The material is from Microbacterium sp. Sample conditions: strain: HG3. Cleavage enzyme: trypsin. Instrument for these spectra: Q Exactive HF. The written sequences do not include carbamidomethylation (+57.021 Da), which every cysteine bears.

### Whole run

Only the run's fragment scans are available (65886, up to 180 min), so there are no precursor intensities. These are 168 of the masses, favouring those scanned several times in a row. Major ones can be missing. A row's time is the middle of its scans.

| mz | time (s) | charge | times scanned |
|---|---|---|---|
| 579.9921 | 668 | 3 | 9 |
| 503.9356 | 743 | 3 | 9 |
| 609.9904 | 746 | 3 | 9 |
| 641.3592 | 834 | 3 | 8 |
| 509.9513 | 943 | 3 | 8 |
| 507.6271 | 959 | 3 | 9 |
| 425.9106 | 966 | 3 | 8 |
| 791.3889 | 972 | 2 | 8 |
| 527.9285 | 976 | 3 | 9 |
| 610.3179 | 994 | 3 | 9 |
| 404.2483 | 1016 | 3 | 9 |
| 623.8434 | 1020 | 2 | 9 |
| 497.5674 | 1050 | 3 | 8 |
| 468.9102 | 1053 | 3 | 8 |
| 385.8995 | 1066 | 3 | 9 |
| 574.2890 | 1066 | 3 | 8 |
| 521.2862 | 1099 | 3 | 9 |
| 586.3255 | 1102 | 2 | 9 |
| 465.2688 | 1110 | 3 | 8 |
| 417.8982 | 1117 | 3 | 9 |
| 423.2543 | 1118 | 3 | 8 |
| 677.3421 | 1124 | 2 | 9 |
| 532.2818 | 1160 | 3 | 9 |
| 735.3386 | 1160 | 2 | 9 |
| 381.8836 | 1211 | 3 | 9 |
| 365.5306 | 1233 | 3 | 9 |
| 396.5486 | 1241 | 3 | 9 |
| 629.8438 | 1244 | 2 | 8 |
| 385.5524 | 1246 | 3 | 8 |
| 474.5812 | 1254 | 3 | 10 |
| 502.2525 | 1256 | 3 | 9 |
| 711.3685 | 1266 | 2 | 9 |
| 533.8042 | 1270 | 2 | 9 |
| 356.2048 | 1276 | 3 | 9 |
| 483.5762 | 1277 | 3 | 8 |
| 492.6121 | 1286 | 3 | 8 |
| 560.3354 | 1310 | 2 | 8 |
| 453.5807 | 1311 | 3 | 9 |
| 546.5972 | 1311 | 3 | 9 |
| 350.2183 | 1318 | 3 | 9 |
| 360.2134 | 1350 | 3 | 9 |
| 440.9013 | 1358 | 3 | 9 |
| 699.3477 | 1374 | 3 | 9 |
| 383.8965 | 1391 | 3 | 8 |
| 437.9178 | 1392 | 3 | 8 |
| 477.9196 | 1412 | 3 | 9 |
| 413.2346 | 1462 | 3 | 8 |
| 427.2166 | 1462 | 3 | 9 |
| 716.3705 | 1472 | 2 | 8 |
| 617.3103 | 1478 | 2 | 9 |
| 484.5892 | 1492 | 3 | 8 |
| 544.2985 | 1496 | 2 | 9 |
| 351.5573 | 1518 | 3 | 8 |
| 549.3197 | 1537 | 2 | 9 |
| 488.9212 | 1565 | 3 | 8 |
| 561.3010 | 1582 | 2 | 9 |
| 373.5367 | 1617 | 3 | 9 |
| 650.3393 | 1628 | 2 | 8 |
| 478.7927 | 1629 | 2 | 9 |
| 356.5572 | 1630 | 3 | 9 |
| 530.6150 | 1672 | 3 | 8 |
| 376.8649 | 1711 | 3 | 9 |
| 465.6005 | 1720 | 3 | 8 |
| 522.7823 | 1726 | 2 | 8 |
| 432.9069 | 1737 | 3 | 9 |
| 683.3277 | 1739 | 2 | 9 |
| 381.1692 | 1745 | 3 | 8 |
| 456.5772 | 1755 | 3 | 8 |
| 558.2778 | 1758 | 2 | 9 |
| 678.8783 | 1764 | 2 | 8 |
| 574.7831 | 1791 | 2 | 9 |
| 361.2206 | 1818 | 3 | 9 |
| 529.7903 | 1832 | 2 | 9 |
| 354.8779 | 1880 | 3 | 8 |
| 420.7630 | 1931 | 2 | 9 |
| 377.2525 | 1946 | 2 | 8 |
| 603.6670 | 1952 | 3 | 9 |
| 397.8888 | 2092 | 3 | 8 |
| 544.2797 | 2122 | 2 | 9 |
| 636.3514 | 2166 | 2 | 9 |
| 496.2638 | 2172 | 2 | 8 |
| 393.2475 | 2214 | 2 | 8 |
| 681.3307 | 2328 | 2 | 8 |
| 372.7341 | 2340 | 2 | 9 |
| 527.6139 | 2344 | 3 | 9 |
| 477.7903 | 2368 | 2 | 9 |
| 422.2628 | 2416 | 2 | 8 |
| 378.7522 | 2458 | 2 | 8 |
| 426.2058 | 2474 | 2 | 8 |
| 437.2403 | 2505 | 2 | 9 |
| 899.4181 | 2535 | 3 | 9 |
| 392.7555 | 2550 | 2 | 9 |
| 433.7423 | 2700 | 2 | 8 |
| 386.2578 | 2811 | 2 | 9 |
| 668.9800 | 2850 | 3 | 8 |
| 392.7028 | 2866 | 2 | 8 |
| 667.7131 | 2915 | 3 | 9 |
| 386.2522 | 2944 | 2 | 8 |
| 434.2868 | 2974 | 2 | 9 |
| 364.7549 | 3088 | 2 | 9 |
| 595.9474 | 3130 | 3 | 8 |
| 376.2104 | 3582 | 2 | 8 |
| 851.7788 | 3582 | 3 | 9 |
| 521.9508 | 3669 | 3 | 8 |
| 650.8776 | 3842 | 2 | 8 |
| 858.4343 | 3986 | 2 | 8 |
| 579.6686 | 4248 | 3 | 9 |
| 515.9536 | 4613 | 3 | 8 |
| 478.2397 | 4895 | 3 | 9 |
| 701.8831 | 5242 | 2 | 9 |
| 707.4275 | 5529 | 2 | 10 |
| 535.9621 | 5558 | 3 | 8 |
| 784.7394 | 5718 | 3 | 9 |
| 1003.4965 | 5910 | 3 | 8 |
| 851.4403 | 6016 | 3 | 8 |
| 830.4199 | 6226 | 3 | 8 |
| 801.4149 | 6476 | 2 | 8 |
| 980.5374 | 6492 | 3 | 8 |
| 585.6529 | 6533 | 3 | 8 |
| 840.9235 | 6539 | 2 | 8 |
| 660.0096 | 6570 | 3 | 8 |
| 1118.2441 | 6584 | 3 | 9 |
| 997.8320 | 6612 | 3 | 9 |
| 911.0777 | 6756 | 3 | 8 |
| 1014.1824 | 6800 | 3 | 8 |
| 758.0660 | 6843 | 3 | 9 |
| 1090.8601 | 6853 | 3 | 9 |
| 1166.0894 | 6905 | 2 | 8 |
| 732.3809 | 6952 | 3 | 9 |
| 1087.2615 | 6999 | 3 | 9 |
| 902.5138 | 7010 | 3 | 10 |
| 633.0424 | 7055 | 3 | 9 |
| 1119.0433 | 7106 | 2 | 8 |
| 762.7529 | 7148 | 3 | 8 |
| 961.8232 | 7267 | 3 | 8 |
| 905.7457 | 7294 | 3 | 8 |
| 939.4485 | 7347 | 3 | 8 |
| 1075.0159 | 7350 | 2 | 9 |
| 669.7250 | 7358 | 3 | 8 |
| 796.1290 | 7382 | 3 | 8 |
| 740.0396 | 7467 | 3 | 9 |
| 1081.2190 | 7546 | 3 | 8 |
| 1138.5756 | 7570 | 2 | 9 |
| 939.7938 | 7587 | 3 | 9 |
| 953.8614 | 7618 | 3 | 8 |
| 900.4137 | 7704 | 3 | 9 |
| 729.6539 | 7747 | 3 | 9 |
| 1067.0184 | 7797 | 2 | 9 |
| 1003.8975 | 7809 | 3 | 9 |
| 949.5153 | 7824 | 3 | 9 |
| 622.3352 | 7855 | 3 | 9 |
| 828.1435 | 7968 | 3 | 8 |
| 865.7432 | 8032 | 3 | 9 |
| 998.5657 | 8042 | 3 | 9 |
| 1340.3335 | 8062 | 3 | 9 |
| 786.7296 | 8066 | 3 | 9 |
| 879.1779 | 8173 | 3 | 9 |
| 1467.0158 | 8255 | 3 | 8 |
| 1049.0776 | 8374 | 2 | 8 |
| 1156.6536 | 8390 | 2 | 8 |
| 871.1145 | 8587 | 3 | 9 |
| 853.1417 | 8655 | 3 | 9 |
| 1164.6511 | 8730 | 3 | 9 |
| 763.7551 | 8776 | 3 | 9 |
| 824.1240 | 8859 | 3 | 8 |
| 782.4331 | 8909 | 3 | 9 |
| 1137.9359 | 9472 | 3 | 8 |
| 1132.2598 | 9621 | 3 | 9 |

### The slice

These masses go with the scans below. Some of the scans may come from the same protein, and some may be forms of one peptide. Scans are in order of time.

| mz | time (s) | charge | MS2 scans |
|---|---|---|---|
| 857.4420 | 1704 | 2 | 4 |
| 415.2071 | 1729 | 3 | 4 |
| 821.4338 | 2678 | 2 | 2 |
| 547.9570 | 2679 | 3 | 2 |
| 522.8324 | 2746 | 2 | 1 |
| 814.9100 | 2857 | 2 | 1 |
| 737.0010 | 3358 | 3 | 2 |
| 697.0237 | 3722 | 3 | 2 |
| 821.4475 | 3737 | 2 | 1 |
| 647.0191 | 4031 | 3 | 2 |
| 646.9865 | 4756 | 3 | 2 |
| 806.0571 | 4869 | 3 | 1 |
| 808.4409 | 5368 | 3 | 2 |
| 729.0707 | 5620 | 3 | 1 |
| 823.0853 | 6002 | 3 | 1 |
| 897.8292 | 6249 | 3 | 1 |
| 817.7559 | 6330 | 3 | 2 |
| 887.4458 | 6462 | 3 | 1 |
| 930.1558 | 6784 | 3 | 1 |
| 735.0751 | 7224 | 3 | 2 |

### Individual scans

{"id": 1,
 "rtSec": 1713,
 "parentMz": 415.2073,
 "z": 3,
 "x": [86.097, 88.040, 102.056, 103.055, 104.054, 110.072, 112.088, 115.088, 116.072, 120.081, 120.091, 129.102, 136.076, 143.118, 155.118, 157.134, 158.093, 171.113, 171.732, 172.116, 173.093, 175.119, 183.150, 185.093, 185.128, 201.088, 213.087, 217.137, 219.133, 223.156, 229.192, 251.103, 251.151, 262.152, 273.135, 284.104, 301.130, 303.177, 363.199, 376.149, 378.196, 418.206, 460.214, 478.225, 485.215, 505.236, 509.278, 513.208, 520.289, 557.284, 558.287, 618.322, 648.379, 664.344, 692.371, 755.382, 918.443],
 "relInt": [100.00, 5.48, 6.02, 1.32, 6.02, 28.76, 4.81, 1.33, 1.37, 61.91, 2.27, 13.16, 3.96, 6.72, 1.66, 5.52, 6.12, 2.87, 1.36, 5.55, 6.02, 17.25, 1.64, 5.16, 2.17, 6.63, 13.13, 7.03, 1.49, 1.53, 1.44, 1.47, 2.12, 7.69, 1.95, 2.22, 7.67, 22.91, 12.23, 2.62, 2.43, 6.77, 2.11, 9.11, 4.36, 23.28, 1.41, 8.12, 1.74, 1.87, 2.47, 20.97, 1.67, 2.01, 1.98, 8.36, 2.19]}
Peptide: LPDYHLSDAGR
Posterior probability: 99%
Fragment ions:
  86.10 immonium L/I
  110.07 immonium H
  505.24 y5+
  303.18 y3+
  618.32 y6+
  175.12 y1+
  213.09 PD internal
  755.38 y7+
  513.21 PDYH internal
  301.13 YH internal
  418.21 y4+
  158.09 y1-NH3+
  88.04 immonium D
  185.09 PD-CO internal
  112.09 immonium R-NH3
  136.08 immonium Y
  376.15 PDY internal
  378.20 y7++
  918.44 y8+
  251.15 HL internal
  273.14 YH-CO internal
  183.15 a2+
  223.16 HL-CO internal

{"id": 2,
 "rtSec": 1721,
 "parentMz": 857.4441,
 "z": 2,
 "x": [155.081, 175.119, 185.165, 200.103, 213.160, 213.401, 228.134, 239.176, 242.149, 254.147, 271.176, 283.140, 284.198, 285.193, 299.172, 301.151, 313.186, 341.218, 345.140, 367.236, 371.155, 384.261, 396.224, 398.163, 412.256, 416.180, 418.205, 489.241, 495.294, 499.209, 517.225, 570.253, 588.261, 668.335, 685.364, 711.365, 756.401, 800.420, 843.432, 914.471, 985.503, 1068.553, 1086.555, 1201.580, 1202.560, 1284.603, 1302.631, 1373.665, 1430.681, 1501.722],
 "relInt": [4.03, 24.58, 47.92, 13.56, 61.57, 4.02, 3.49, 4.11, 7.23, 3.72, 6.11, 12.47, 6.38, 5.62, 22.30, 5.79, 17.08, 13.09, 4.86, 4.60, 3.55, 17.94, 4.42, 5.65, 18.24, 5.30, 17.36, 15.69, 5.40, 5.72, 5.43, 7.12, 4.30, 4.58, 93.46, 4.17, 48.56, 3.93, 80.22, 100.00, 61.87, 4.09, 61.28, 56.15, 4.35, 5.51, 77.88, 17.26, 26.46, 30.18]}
Peptide: VLAGATDTAASAPVAGGER
Posterior probability: 99%
Fragment ions:
  914.47 y10+
  685.36 y7+
  843.43 y9+
  1302.63 y14+
  985.50 y11+
  213.16 b2+
  1086.56 y12+
  1201.58 y13+
  756.40 y8+
  185.17 a2+
  1501.72 y17+
  1430.68 y16+
  175.12 y1+
  412.26 b5+
  384.26 a5+
  418.21 y4+
  1373.67 y15+
  313.19 LAGA internal
  489.24 y5+
  200.10 AGA internal
  341.22 b4+
  242.15 LAG internal
  284.20 b3+
  301.15 AGAT internal
  495.29 b6-H2O+
  345.14 GATD internal
  668.34 y7-NH3+
  711.37 b8-H2O+
  1068.55 y12-H2O+
  800.42 b9+
  228.13 VAG internal

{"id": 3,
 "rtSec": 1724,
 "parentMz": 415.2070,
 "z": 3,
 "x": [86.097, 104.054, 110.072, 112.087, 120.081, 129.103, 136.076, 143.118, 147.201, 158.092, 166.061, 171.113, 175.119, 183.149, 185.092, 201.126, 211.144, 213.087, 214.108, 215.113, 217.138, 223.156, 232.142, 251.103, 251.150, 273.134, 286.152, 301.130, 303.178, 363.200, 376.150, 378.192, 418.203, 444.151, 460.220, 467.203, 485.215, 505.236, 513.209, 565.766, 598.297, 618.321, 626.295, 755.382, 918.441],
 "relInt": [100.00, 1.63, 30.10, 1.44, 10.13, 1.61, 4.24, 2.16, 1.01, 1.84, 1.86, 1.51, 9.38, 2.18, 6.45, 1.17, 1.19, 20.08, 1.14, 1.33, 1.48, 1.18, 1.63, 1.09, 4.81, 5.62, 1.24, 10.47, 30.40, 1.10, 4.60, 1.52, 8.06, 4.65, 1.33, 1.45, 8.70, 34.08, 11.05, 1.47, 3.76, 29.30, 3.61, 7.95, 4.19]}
Same precursor as scan 1 and at about the same time. Recurring here: scan 1's y1+, y3+, y4+, y5+, y6+, y7+, y7++ and y8+.
Peptide: LPDYHLSDAGR
Posterior probability: 99%
Fragment ions:
  86.10 immonium L/I
  505.24 y5+
  303.18 y3+
  110.07 immonium H
  618.32 y6+
  213.09 PD internal
  513.21 PDYH internal
  301.13 YH internal
  175.12 y1+
  418.20 y4+
  755.38 y7+
  185.09 PD-CO internal
  273.13 YH-CO internal
  251.15 HL internal
  376.15 PDY internal
  136.08 immonium Y
  918.44 y8+
  598.30 a5+
  626.30 b5+
  183.15 a2+
  158.09 y1-NH3+
  232.14 y2+
  378.19 y7++
  565.77 y10++
  112.09 immonium R-NH3
  215.11 y2-NH3+
  286.15 y3-NH3+
  211.14 b2+
  223.16 HL-CO internal
  201.13 LS internal

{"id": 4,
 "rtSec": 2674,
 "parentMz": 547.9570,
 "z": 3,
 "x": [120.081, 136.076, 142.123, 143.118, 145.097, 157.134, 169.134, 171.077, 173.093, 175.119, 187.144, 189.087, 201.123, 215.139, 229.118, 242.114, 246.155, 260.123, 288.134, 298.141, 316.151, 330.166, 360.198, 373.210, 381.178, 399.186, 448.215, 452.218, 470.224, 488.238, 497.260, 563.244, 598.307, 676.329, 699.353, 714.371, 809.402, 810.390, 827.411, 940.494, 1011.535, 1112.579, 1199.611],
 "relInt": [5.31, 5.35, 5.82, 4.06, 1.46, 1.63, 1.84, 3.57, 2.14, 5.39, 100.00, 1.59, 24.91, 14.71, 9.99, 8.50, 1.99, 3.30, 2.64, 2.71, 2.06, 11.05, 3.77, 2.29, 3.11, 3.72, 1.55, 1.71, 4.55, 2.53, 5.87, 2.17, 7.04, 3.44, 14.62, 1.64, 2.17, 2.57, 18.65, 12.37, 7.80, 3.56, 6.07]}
Peptide: TIDISTALQTTHNAR
Posterior probability: 99%
From: Tyrosine-protein phosphatase (PWF71_13895, A0AAJ5SIA7, Microbacterium maritypicum)
Fragment ions:
  187.14 a2+
  201.12 IS internal
  827.41 y7+
  215.14 b2+
  699.35 y6+
  940.49 y8+
  330.17 b3+
  229.12 ID internal
  242.11 STA-H2O internal
  1011.54 y9+
  598.31 y5+
  1199.61 y11+
  497.26 y4+
  175.12 y1+
  360.20 y3+
  171.08 ST-H2O internal
  1112.58 y10+
  260.12 STA internal
  298.14 DIS-H2O internal
  810.39 y7-NH3+
  373.21 ISTA internal
  809.40 y7-H2O+
  173.09 TA internal
  316.15 DIS internal
  246.16 y2+
  714.37 y13++
  189.09 ST internal
  145.10 TA-CO internal

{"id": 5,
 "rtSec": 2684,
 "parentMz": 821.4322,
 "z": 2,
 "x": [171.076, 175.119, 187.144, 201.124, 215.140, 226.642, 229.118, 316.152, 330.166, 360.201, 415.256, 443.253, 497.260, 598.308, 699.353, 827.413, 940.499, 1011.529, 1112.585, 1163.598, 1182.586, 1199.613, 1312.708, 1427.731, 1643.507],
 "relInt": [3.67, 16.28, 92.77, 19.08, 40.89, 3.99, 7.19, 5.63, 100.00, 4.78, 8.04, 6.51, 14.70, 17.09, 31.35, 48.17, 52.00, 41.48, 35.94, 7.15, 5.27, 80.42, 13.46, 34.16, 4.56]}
Same neutral mass as scan 4, in a different charge state and at about the same time. Shared peaks include that scan's y4+, y5+, y6+, y7+, y8+, y9+, y10+ and y11+.
Peptide: TIDISTALQTTHNAR
Posterior probability: 99%
From: Tyrosine-protein phosphatase (PWF71_13895, A0AAJ5SIA7, Microbacterium maritypicum)
Fragment ions:
  330.17 b3+
  187.14 a2+
  1199.61 y11+
  940.50 y8+
  827.41 y7+
  1011.53 y9+
  215.14 b2+
  1112.59 y10+
  1427.73 y13+
  699.35 y6+
  201.12 IS internal
  598.31 y5+
  175.12 y1+
  497.26 y4+
  1312.71 y12+
  415.26 a4+
  229.12 ID internal
  443.25 b4+
  316.15 DIS internal
  1182.59 y11-NH3+
  360.20 y3+

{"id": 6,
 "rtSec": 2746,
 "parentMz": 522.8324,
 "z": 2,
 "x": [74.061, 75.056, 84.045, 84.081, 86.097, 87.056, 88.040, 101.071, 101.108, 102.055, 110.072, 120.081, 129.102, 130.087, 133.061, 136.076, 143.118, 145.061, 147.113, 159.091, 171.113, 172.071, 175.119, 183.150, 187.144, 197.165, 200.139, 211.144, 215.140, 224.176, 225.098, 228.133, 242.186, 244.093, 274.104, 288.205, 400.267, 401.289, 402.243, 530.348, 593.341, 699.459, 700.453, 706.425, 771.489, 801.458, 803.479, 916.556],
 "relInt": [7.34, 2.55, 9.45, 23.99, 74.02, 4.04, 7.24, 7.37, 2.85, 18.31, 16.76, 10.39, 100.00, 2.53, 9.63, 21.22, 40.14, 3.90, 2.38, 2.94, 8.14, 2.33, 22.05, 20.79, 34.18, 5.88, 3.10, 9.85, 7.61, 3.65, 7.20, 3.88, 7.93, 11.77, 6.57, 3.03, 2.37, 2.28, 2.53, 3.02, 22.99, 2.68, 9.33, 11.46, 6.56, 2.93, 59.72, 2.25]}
Peptide: KLPLATVFR
Posterior probability: 99%
From: Putative proline/betaine transporter (MLI01_25490, A0A4Y4BBD6, Microbacterium maritypicum)
Fragment ions:
  86.10 immonium L/I
  803.48 y7+
  84.08 immonium K-NH3
  593.34 y5+
  175.12 y1+
  706.43 y6+
  120.08 immonium F
  242.19 b2+
  74.06 immonium T
  224.18 b2-H2O+
  101.11 a1+
  402.24 y7++
  916.56 y8+

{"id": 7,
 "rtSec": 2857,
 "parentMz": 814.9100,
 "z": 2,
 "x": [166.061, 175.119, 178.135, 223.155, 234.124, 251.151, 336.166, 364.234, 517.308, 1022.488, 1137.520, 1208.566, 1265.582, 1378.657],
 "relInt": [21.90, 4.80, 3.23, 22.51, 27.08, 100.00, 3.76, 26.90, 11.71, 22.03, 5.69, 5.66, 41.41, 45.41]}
Peptide: LHLGADGTMTDALASR
Posterior probability: 90%
Fragment ions:
  251.15 b2+
  1378.66 y14+
  1265.58 y13+
  364.23 b3+
  223.16 a2+
  1022.49 y10+
  517.31 y5+
  1137.52 y11+
  1208.57 y12+
  175.12 y1+

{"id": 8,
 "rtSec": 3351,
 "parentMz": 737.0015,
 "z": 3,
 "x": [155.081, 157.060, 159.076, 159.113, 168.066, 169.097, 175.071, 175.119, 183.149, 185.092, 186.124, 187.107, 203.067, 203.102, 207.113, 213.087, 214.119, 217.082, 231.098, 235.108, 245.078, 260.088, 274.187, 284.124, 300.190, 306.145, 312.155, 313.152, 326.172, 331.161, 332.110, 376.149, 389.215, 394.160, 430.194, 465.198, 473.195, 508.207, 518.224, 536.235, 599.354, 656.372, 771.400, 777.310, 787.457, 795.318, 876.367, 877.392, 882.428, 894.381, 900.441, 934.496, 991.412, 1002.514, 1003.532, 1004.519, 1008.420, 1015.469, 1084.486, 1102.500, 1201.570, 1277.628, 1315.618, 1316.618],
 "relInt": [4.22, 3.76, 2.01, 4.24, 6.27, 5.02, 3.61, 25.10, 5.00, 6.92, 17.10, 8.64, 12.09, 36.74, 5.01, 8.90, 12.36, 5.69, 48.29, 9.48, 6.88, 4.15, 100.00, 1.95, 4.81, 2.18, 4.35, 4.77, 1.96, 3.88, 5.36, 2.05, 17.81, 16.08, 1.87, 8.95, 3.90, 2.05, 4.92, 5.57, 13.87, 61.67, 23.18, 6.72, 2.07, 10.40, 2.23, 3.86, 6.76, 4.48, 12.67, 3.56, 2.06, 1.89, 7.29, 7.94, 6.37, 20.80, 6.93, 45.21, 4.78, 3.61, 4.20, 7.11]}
Peptide: TEYAASDGVNVSDEDGPIDVR
Posterior probability: 99%
Fragment ions:
  274.19 y2+
  656.37 y6+
  231.10 b2+
  1102.50 y10+
  203.10 a2+
  175.12 y1+
  771.40 y7+
  1015.47 y9+
  389.22 y3+
  186.12 VN-CO internal
  394.16 b3+
  599.35 y5+
  900.44 y8+
  214.12 VN internal
  203.07 SD internal
  795.32 b8+
  235.11 YA internal
  465.20 b4+
  213.09 b2-H2O+
  187.11 VS internal
  1084.49 y10-H2O+
  245.08 DE internal
  882.43 y8-H2O+
  777.31 b8-H2O+
  1008.42 b10+
  217.08 DE-CO internal
  536.24 b5+
  332.11 SDE internal
  169.10 VS-H2O internal
  207.11 YA-CO internal
  518.22 b5-H2O+
  1201.57 y11+
  894.38 b9+
  159.11 VS-CO internal
  155.08 GP internal
  1315.62 y12+
  260.09 SDG internal
  175.07 SD-CO internal
  876.37 b9-H2O+
  306.15 YAA internal
  376.15 b3-H2O+
  159.08 AS internal
  326.17 PID internal

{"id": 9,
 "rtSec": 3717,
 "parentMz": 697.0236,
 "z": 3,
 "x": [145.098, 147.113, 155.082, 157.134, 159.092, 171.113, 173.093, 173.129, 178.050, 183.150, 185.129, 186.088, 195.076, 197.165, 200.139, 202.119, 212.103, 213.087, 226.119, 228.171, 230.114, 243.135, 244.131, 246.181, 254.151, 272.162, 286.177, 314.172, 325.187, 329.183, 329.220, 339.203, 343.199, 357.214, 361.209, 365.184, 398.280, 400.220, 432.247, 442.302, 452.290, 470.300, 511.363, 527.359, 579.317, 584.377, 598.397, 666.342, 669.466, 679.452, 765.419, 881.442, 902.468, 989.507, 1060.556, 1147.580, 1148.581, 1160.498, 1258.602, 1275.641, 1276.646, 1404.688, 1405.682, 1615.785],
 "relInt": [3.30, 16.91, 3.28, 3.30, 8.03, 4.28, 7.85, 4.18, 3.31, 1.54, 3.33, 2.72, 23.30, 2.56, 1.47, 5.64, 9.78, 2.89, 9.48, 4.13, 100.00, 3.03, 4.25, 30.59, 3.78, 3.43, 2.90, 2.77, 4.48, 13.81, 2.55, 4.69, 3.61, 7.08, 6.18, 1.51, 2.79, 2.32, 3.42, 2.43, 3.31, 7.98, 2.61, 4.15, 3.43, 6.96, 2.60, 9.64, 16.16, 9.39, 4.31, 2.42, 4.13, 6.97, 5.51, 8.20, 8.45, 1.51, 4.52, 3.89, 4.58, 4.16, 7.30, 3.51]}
Peptide: TQVATALEQSASHVSFADVK
Posterior probability: 99%
Fragment ions:
  230.11 b2+
  246.18 y2+
  147.11 y1+
  329.18 b3+
  212.10 b2-H2O+
  666.34 y6+
  226.12 ATA-H2O internal
  1148.58 y11+ iso1
  1147.58 y11+
  173.09 AT internal
  357.21 ATAL internal
  989.51 y9+
  361.21 y3+
  202.12 a2+
  1060.56 y10+
  1276.65 y12+ iso1
  1258.60 y12-NH3+
  765.42 y7+
  171.11 VA internal
  244.13 ATA internal
  1404.69 y13+
  228.17 y2-H2O+
  902.47 y8+
  1275.64 y12+
  254.15 VAT-H2O internal
  343.20 y3-H2O+
  272.16 VAT internal
  579.32 y5+
  432.25 y4+
  185.13 AL internal
  145.10 AT-CO internal
  157.13 AL-CO internal
  155.08 AT-H2O internal
  243.14 LE internal
  286.18 TAL internal
  213.09 b2-NH3+
  314.17 ALE internal
  400.22 b4+

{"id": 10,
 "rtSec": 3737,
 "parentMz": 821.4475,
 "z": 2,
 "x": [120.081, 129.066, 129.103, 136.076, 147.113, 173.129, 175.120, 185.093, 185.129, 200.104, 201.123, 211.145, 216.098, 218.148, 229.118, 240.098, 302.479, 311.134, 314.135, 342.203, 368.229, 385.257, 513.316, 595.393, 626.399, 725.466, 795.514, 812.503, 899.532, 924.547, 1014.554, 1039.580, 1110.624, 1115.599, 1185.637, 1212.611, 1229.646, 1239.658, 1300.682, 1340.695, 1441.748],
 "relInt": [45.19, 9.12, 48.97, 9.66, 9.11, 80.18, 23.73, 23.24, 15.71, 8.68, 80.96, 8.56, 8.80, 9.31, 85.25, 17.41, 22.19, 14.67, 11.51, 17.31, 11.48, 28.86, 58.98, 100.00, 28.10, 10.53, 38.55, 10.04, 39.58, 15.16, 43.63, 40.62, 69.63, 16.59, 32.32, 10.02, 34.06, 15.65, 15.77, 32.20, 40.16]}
Peptide: VELANTDSSVLPAGIR
Posterior probability: 99%
From: ATP-binding protein (MLI01_18300, A0A4Y4B527, Microbacterium maritypicum)
Fragment ions:
  229.12 b2+
  201.12 a2+
  513.32 y5+
  1014.55 y10+
  899.53 y9+
  1229.65 y12+
  626.40 y6+
  175.12 y1+
  342.20 b3+
  1115.60 y11+
  1300.68 y13+
  725.47 y7+
  812.50 y8+
  1212.61 y12-NH3+
Likely also present: TVTTEADETVPLPLR, 2+, precursor 821.44. Ions: y3+ 385.26, y5+ 595.39, y7+ 795.51, y8+ 924.55, y9+ 1039.58, y10+ 1110.62, y11+ 1239.66, y13+ 1441.75

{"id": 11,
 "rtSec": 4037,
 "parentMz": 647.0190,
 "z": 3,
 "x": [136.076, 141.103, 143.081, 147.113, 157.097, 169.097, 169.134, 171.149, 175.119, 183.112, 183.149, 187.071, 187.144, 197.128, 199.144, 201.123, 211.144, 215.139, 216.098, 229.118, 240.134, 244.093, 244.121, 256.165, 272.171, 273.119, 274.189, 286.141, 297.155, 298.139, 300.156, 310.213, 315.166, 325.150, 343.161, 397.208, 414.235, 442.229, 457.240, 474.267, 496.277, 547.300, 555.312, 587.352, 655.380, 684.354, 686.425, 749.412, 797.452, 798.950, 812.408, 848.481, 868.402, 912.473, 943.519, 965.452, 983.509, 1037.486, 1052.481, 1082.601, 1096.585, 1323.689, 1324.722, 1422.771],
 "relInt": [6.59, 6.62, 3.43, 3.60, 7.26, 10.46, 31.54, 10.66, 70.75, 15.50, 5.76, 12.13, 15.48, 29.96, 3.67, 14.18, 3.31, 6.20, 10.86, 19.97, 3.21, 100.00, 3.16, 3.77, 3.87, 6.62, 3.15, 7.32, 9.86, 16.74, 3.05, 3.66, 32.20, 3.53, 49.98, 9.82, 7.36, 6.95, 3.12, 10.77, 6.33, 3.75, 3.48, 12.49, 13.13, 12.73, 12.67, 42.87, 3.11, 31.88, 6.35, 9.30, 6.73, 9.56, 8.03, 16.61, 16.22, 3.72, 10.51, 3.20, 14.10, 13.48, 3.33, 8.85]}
Peptide: GGEVVGMPLRQEVIALDR
Posterior probability: 99%
From: UDP-N-acetylglucosamine--N-acetylmuramyl-(Pentapeptide) pyrophosphoryl-undecaprenol N-acetylglucosamine transferase (NMQ05_07175, A0ACD4BA64, Microbacterium maritypicum)
Fragment ions:
  244.09 b3+
  175.12 y1+
  343.16 b4+
  749.41 y13++
  315.17 a4+
  798.95 y14++
  229.12 EV internal
  201.12 EV-CO internal
  655.38 y11++
  686.43 y6+
  587.35 y5+
  187.07 GE internal
  216.10 a3+
  474.27 y4+
  171.15 VV-CO internal
  848.48 y15++
  943.52 y8+
  414.24 a5+
  286.14 GEV internal
  157.10 VG internal
  442.23 b5+
  273.12 y2-NH3+
  183.15 PL-CO internal
  256.17 VVG internal
  199.14 VV internal
  325.15 b4-H2O+
  211.14 PL internal
  1082.60 y9-NH3+
  457.24 y4-NH3+
  797.45 y7-H2O+
  300.16 ALD internal

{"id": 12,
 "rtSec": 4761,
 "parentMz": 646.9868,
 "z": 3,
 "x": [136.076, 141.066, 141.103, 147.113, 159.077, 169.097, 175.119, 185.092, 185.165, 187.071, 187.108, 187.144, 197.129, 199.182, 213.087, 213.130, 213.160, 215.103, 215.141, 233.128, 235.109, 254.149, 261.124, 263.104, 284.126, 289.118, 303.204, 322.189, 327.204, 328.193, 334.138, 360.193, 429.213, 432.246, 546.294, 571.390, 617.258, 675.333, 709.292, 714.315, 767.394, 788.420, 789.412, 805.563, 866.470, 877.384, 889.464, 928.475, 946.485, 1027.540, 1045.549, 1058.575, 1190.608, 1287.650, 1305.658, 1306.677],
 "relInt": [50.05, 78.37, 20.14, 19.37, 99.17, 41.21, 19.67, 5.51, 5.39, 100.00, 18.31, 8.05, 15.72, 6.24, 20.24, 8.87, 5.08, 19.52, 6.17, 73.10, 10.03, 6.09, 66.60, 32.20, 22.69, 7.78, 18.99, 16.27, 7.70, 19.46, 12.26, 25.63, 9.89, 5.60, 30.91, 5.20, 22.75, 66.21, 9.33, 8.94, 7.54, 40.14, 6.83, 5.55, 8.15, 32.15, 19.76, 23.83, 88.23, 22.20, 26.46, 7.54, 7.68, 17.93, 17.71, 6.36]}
Peptide: unknown

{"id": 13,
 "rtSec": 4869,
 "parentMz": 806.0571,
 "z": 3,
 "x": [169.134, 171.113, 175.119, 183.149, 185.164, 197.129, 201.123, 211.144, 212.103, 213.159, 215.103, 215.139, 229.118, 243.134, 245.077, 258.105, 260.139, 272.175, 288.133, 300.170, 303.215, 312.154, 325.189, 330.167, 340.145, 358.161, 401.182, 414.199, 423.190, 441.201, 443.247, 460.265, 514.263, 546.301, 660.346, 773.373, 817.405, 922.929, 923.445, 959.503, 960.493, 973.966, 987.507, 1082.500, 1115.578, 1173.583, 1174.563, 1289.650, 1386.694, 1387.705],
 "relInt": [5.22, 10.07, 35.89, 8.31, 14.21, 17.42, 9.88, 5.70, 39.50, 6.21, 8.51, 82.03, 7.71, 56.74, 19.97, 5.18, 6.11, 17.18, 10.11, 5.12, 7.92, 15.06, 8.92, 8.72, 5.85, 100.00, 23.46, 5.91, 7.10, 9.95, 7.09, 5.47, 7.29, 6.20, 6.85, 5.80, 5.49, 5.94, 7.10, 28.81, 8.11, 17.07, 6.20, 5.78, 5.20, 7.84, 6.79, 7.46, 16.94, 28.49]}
Peptide: IEDLTWEQIDVDAVEAERER
Posterior probability: 90%
Fragment ions:
  358.16 b3+
  215.14 a2+
  243.13 b2+
  175.12 y1+
  959.50 y8+
  245.08 ED internal
  288.13 TW internal
  171.11 AV internal
  201.12 DL-CO internal
  330.17 a3+
  215.10 DV internal
  1173.58 y10+
  229.12 DL internal
  660.35 y5+
  260.14 TW-CO internal
  922.93 y15++
  340.15 b3-H2O+
  460.27 y3+

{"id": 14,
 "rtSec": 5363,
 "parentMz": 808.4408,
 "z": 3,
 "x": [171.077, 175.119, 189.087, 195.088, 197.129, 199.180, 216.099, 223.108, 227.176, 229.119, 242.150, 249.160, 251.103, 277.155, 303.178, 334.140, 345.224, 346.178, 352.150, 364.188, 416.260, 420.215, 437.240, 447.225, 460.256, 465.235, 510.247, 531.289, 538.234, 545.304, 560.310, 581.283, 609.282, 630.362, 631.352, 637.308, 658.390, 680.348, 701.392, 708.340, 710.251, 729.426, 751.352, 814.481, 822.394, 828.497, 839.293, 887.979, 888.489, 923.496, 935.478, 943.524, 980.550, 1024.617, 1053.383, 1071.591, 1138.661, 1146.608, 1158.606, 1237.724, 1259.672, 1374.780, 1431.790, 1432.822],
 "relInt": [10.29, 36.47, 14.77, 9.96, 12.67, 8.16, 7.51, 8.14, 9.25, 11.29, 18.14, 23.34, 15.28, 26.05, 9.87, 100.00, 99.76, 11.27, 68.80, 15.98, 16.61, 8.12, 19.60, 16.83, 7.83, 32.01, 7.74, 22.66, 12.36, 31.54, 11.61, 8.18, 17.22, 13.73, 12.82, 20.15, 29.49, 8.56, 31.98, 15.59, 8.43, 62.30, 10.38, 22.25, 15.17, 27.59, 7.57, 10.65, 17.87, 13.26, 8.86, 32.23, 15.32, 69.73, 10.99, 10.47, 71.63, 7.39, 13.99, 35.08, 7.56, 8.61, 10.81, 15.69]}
Peptide: TSYLLAGGGTAGHVNPLLAVADGLR
Posterior probability: 99%
From: UDP-N-acetylglucosamine--N-acetylmuramyl-(Pentapeptide) pyrophosphoryl-undecaprenol N-acetylglucosamine transferase (NMQ05_07175, A0ACD4BA64, Microbacterium maritypicum)
Fragment ions:
  334.14 b3-H2O+
  345.22 y3+
  1138.66 y11+
  1024.62 y10+
  352.15 b3+
  175.12 y1+
  1237.72 y12+
  465.24 b4+
  701.39 y7+
  277.16 YL internal
  249.16 YL-CO internal
  531.29 y5+
  814.48 y8+
  437.24 a4+
  242.15 LAG internal
  888.49 b19-H2O++
  447.23 b4-H2O+
  364.19 SYL internal
  251.10 SY internal
  189.09 b2+
  630.36 y6+
  923.50 y20++
  631.35 b6-H2O+
  560.31 b5-H2O+
  346.18 SYL-H2O internal
  1431.79 y14+
  887.98 y19++
  171.08 b2-H2O+
  195.09 GH internal
  227.18 LL internal
  1374.78 y13+
  199.18 LL-CO internal
  223.11 SY-CO internal
  460.26 y4+
  216.10 GGT internal

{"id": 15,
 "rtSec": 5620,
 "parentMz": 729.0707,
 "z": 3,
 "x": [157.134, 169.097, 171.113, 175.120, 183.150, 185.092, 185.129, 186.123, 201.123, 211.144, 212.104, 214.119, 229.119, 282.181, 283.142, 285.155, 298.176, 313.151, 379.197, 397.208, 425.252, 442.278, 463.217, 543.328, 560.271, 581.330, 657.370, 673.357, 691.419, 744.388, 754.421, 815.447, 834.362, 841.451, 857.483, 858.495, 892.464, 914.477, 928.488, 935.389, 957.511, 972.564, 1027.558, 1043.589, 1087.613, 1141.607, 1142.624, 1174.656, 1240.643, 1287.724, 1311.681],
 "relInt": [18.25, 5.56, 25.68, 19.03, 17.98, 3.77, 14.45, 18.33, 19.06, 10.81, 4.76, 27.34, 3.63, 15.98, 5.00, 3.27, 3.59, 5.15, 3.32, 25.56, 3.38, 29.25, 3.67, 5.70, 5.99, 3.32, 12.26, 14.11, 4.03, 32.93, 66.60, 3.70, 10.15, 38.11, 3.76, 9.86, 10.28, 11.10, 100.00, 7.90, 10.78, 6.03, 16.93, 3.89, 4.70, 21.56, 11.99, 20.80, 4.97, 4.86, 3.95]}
Peptide: LAPLADYLAINVSSPNTPGLR isolated at M+3
Posterior probability: 99%
Fragment ions:
  928.49 y9+
  754.42 y7+
  841.45 y8+
  744.39 b7+
  442.28 y4+
  214.12 NV internal
  171.11 GL internal
  397.21 PLAD internal
  1141.61 y11+
  175.12 y1+
  186.12 NV-CO internal
  157.13 a2+
  183.15 PL-CO internal
  1027.56 y10+
  282.18 b3+
  185.13 b2+
  673.36 PLADYL internal
  657.37 y6+
  211.14 PL internal
  560.27 PLADY internal
  543.33 y5+
  169.10 AP internal
  313.15 PNT internal
  212.10 PN internal
  185.09 SP internal
  857.48 b8+
  463.22 LADY internal
  425.25 y4-NH3+
  581.33 b6+

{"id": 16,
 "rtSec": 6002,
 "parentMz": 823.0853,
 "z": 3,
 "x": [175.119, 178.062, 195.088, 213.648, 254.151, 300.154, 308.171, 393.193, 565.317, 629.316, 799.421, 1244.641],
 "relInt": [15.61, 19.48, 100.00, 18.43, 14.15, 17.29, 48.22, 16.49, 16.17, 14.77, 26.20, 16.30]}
Peptide: GHLTDDTLVATVMSNLGLHVAM[Oxidation]R
Posterior probability: 90%
From: Phosphoglucosamine mutase (glmM, A0ACD4B8E3, Microbacterium maritypicum)
Fragment ions:
  195.09 b2+
  308.17 b3+
  799.42 y7+
  393.19 y3+
  1244.64 y11+
  565.32 y5-CH4SO+
  175.12 y1+
  629.32 y5+

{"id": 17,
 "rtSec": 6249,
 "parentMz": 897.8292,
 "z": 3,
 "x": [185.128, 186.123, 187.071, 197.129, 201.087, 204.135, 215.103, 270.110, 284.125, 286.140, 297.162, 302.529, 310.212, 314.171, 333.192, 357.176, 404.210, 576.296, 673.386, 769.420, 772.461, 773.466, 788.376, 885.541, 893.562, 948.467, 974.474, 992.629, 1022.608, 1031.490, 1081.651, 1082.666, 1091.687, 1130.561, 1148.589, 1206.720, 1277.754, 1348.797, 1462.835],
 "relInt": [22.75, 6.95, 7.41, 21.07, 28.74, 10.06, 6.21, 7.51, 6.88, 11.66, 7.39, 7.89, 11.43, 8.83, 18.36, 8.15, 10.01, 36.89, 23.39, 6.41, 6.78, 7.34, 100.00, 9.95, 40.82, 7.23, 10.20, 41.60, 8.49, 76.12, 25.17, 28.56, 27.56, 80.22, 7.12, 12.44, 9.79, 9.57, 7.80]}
Peptide: ALLGTRPAIVVDAANVVGSVPDGWWK
Posterior probability: 99%
Fragment ions:
  788.38 y6+
  1130.56 y10+
  1031.49 y9+
  992.63 b10+
  893.56 b9+
  576.30 y4+
  1091.69 b11+
  185.13 b2+
  197.13 VP internal
  333.19 y2+
  1206.72 b12+
  286.14 VDA internal
  974.47 y8+
  1277.75 b13+
  1348.80 b14+
  314.17 VVD internal
  357.18 VDAA internal
  1462.84 b15+
  270.11 PDG internal
  187.07 DA internal
  772.46 b16-H2O++
  215.10 VD internal

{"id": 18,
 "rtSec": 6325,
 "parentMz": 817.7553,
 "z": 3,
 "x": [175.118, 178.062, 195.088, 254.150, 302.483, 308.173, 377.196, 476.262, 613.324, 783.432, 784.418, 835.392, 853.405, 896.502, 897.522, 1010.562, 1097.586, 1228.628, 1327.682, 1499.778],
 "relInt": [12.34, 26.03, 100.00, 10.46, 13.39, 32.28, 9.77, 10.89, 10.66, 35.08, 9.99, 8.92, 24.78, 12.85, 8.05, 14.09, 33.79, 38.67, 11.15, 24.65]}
Against scan 16, this peptide measures about 15.99 Da lighter. The peaks in common include that scan's b2+, b3+ and y1+. Shifted by that mass: that scan's y3+ to 377.20, y5+ to 613.32, y7+ to 783.43, y11+ to 1228.63.
Peptide: GHLTDDTLVATVMSNLGLHVAMR
Posterior probability: 99%
From: Phosphoglucosamine mutase (glmM, A0ACD4B8E3, Microbacterium maritypicum)
Fragment ions:
  195.09 b2+
  1228.63 y11+
  783.43 y7+
  1097.59 y10+
  308.17 b3+
  853.41 b8+
  1499.78 y14+
  1010.56 y9+
  896.50 y8+
  175.12 y1+
  1327.68 y12+
  476.26 y4+
  613.32 y5+
  377.20 y3+
  835.39 b8-H2O+

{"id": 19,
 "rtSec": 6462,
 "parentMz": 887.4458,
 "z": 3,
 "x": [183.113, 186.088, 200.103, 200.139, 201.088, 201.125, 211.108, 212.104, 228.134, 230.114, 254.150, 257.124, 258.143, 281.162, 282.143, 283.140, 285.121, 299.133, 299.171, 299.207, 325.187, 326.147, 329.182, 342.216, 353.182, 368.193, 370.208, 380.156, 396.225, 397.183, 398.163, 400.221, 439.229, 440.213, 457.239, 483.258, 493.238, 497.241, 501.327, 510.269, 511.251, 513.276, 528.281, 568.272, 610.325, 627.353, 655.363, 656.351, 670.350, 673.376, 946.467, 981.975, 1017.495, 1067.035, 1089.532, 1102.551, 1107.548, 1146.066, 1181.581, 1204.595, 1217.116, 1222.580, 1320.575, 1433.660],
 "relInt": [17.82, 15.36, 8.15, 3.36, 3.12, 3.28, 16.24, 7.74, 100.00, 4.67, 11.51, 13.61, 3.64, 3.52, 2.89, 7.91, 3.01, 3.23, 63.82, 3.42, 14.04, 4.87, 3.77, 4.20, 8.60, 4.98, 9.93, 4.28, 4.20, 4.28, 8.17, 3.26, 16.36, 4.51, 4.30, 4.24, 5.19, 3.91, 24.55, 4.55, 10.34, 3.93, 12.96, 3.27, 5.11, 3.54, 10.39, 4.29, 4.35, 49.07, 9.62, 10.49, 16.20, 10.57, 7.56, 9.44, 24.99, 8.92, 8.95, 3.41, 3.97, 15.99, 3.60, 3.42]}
Peptide: LNAASAVAAGAAELLDDATFDGDAVRR
Posterior probability: 90%
From: UDP-N-acetylglucosamine--N-acetylmuramyl-(Pentapeptide) pyrophosphoryl-undecaprenol N-acetylglucosamine transferase (NMQ05_07175, A0ACD4BA64, Microbacterium maritypicum)
Fragment ions:
  228.13 b2+
  299.17 b3+
  673.38 y6+
  1107.55 y10+
  501.33 y4+
  439.23 b5-H2O+
  211.11 b2-NH3+
  1017.50 y20++
  1222.58 y11+
  186.09 NA internal
  257.12 NAA internal
  528.28 b6+
  1067.04 y21++
  981.98 y19++
  655.36 y6-H2O+
  511.25 b6-NH3+
  370.21 b4+
  946.47 y18++
  1102.55 y22++
  1181.58 y24++
  1146.07 y23++
  353.18 b4-NH3+
  200.10 AAG internal
  212.10 AAS-H2O internal
  1089.53 y10-H2O+
  610.33 b7-NH3+
  230.11 AAS internal
  510.27 b6-H2O+
  440.21 b5-NH3+
  457.24 b5+
  656.35 y6-NH3+
  342.22 a4+
  1217.12 y25++
  329.18 ASAV internal
  258.14 SAV internal
  1320.58 y12-NH3+
  627.35 b7+
  281.16 b3-H2O+
  1433.66 y13-NH3+
  200.14 a2+
  201.09 AE internal
  282.14 b3-NH3+

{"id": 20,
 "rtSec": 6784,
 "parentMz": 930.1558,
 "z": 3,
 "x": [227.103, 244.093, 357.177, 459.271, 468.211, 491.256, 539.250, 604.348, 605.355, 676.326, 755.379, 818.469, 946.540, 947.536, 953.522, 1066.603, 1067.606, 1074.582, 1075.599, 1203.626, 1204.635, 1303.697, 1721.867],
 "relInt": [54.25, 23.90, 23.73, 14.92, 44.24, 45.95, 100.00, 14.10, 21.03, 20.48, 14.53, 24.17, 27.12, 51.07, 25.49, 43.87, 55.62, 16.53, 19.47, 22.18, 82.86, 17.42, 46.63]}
Peptide: GRIQDGQVVIPELDGFDELFVGINR isolated at M+2
Posterior probability: 60%
Fragment ions:
  1067.61 b10+ iso1
  947.54 y8+
  1066.60 b10+
  953.52 b9+
  459.27 y4+
  755.38 b7+

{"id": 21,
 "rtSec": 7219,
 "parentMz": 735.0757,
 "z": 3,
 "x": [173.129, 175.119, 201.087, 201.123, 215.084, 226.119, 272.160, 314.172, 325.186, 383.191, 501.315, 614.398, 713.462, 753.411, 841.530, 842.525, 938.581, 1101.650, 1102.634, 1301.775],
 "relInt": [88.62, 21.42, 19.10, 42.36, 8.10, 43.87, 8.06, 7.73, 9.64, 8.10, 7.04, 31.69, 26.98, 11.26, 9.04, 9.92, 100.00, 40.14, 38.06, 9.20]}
Peptide: SIAELASVMTVYPQVLINVR
Posterior probability: 99%
From: Phosphoglucosamine mutase (glmM, A0ACD4B8E3, Microbacterium maritypicum)
Fragment ions:
  938.58 y8+
  173.13 a2+
  226.12 PQ internal
  201.12 b2+
  1101.65 y9+
  614.40 y5+
  713.46 y6+
  175.12 y1+
  201.09 AE internal
  753.41 b8-H2O+
  325.19 PQV internal
  1301.78 y11+
  841.53 y7+
  383.19 b4-H2O+
  272.16 b3+
  314.17 IAE internal
  501.32 y4+

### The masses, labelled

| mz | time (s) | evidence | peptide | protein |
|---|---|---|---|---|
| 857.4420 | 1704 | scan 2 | VLAGATDTAASAPVAGGER | - |
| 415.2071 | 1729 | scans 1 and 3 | LPDYHLSDAGR | - |
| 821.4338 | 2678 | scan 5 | TIDISTALQTTHNAR | Tyrosine-protein phosphatase (A0AAJ5SIA7) |
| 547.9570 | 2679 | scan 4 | TIDISTALQTTHNAR | Tyrosine-protein phosphatase (A0AAJ5SIA7) |
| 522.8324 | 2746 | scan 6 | KLPLATVFR | Putative proline/betaine transporter (A0A4Y4BBD6) |
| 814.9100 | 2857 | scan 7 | LHLGADGTMTDALASR | - |
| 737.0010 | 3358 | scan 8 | TEYAASDGVNVSDEDGPIDVR | - |
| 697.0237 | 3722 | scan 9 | TQVATALEQSASHVSFADVK | - |
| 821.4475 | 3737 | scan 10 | VELANTDSSVLPAGIR | ATP-binding protein (A0A4Y4B527) |
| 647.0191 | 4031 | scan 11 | GGEVVGMPLRQEVIALDR | UDP-N-acetylglucosamine--N-acetylmuramyl-(Pentapeptide) pyrophosphoryl-undecaprenol N-acetylglucosamine transferase (A0ACD4BA64) |
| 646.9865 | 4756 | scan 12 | unassigned | - |
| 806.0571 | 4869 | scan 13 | IEDLTWEQIDVDAVEAERER | - |
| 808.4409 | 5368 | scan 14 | TSYLLAGGGTAGHVNPLLAVADGLR | UDP-N-acetylglucosamine--N-acetylmuramyl-(Pentapeptide) pyrophosphoryl-undecaprenol N-acetylglucosamine transferase (A0ACD4BA64) |
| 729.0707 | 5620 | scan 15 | LAPLADYLAINVSSPNTPGLR isolated at M+3 | - |
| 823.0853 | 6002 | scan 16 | GHLTDDTLVATVMSNLGLHVAM[Oxidation]R | glmM |
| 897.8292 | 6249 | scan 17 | ALLGTRPAIVVDAANVVGSVPDGWWK | - |
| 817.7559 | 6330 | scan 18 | GHLTDDTLVATVMSNLGLHVAMR | glmM |
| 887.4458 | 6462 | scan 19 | LNAASAVAAGAAELLDDATFDGDAVRR | UDP-N-acetylglucosamine--N-acetylmuramyl-(Pentapeptide) pyrophosphoryl-undecaprenol N-acetylglucosamine transferase (A0ACD4BA64) |
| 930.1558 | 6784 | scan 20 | GRIQDGQVVIPELDGFDELFVGINR isolated at M+2 (uncertain) | - |
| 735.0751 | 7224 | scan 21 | SIAELASVMTVYPQVLINVR | glmM |

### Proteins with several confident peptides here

- Scans 11, 14 and 19: 3 peptides of UDP-N-acetylglucosamine--N-acetylmuramyl-(Pentapeptide) pyrophosphoryl-undecaprenol N-acetylglucosamine transferase (NMQ05_07175, A0ACD4BA64, Microbacterium maritypicum). These scans cover residues 2-26, 153-170 and 290-316 of its 358 residues.
- Scans 16, 18 and 21: 2 peptides of Phosphoglucosamine mutase (glmM, A0ACD4B8E3, Microbacterium maritypicum). These scans cover residues 278-300 and 363-382 of its 452 residues.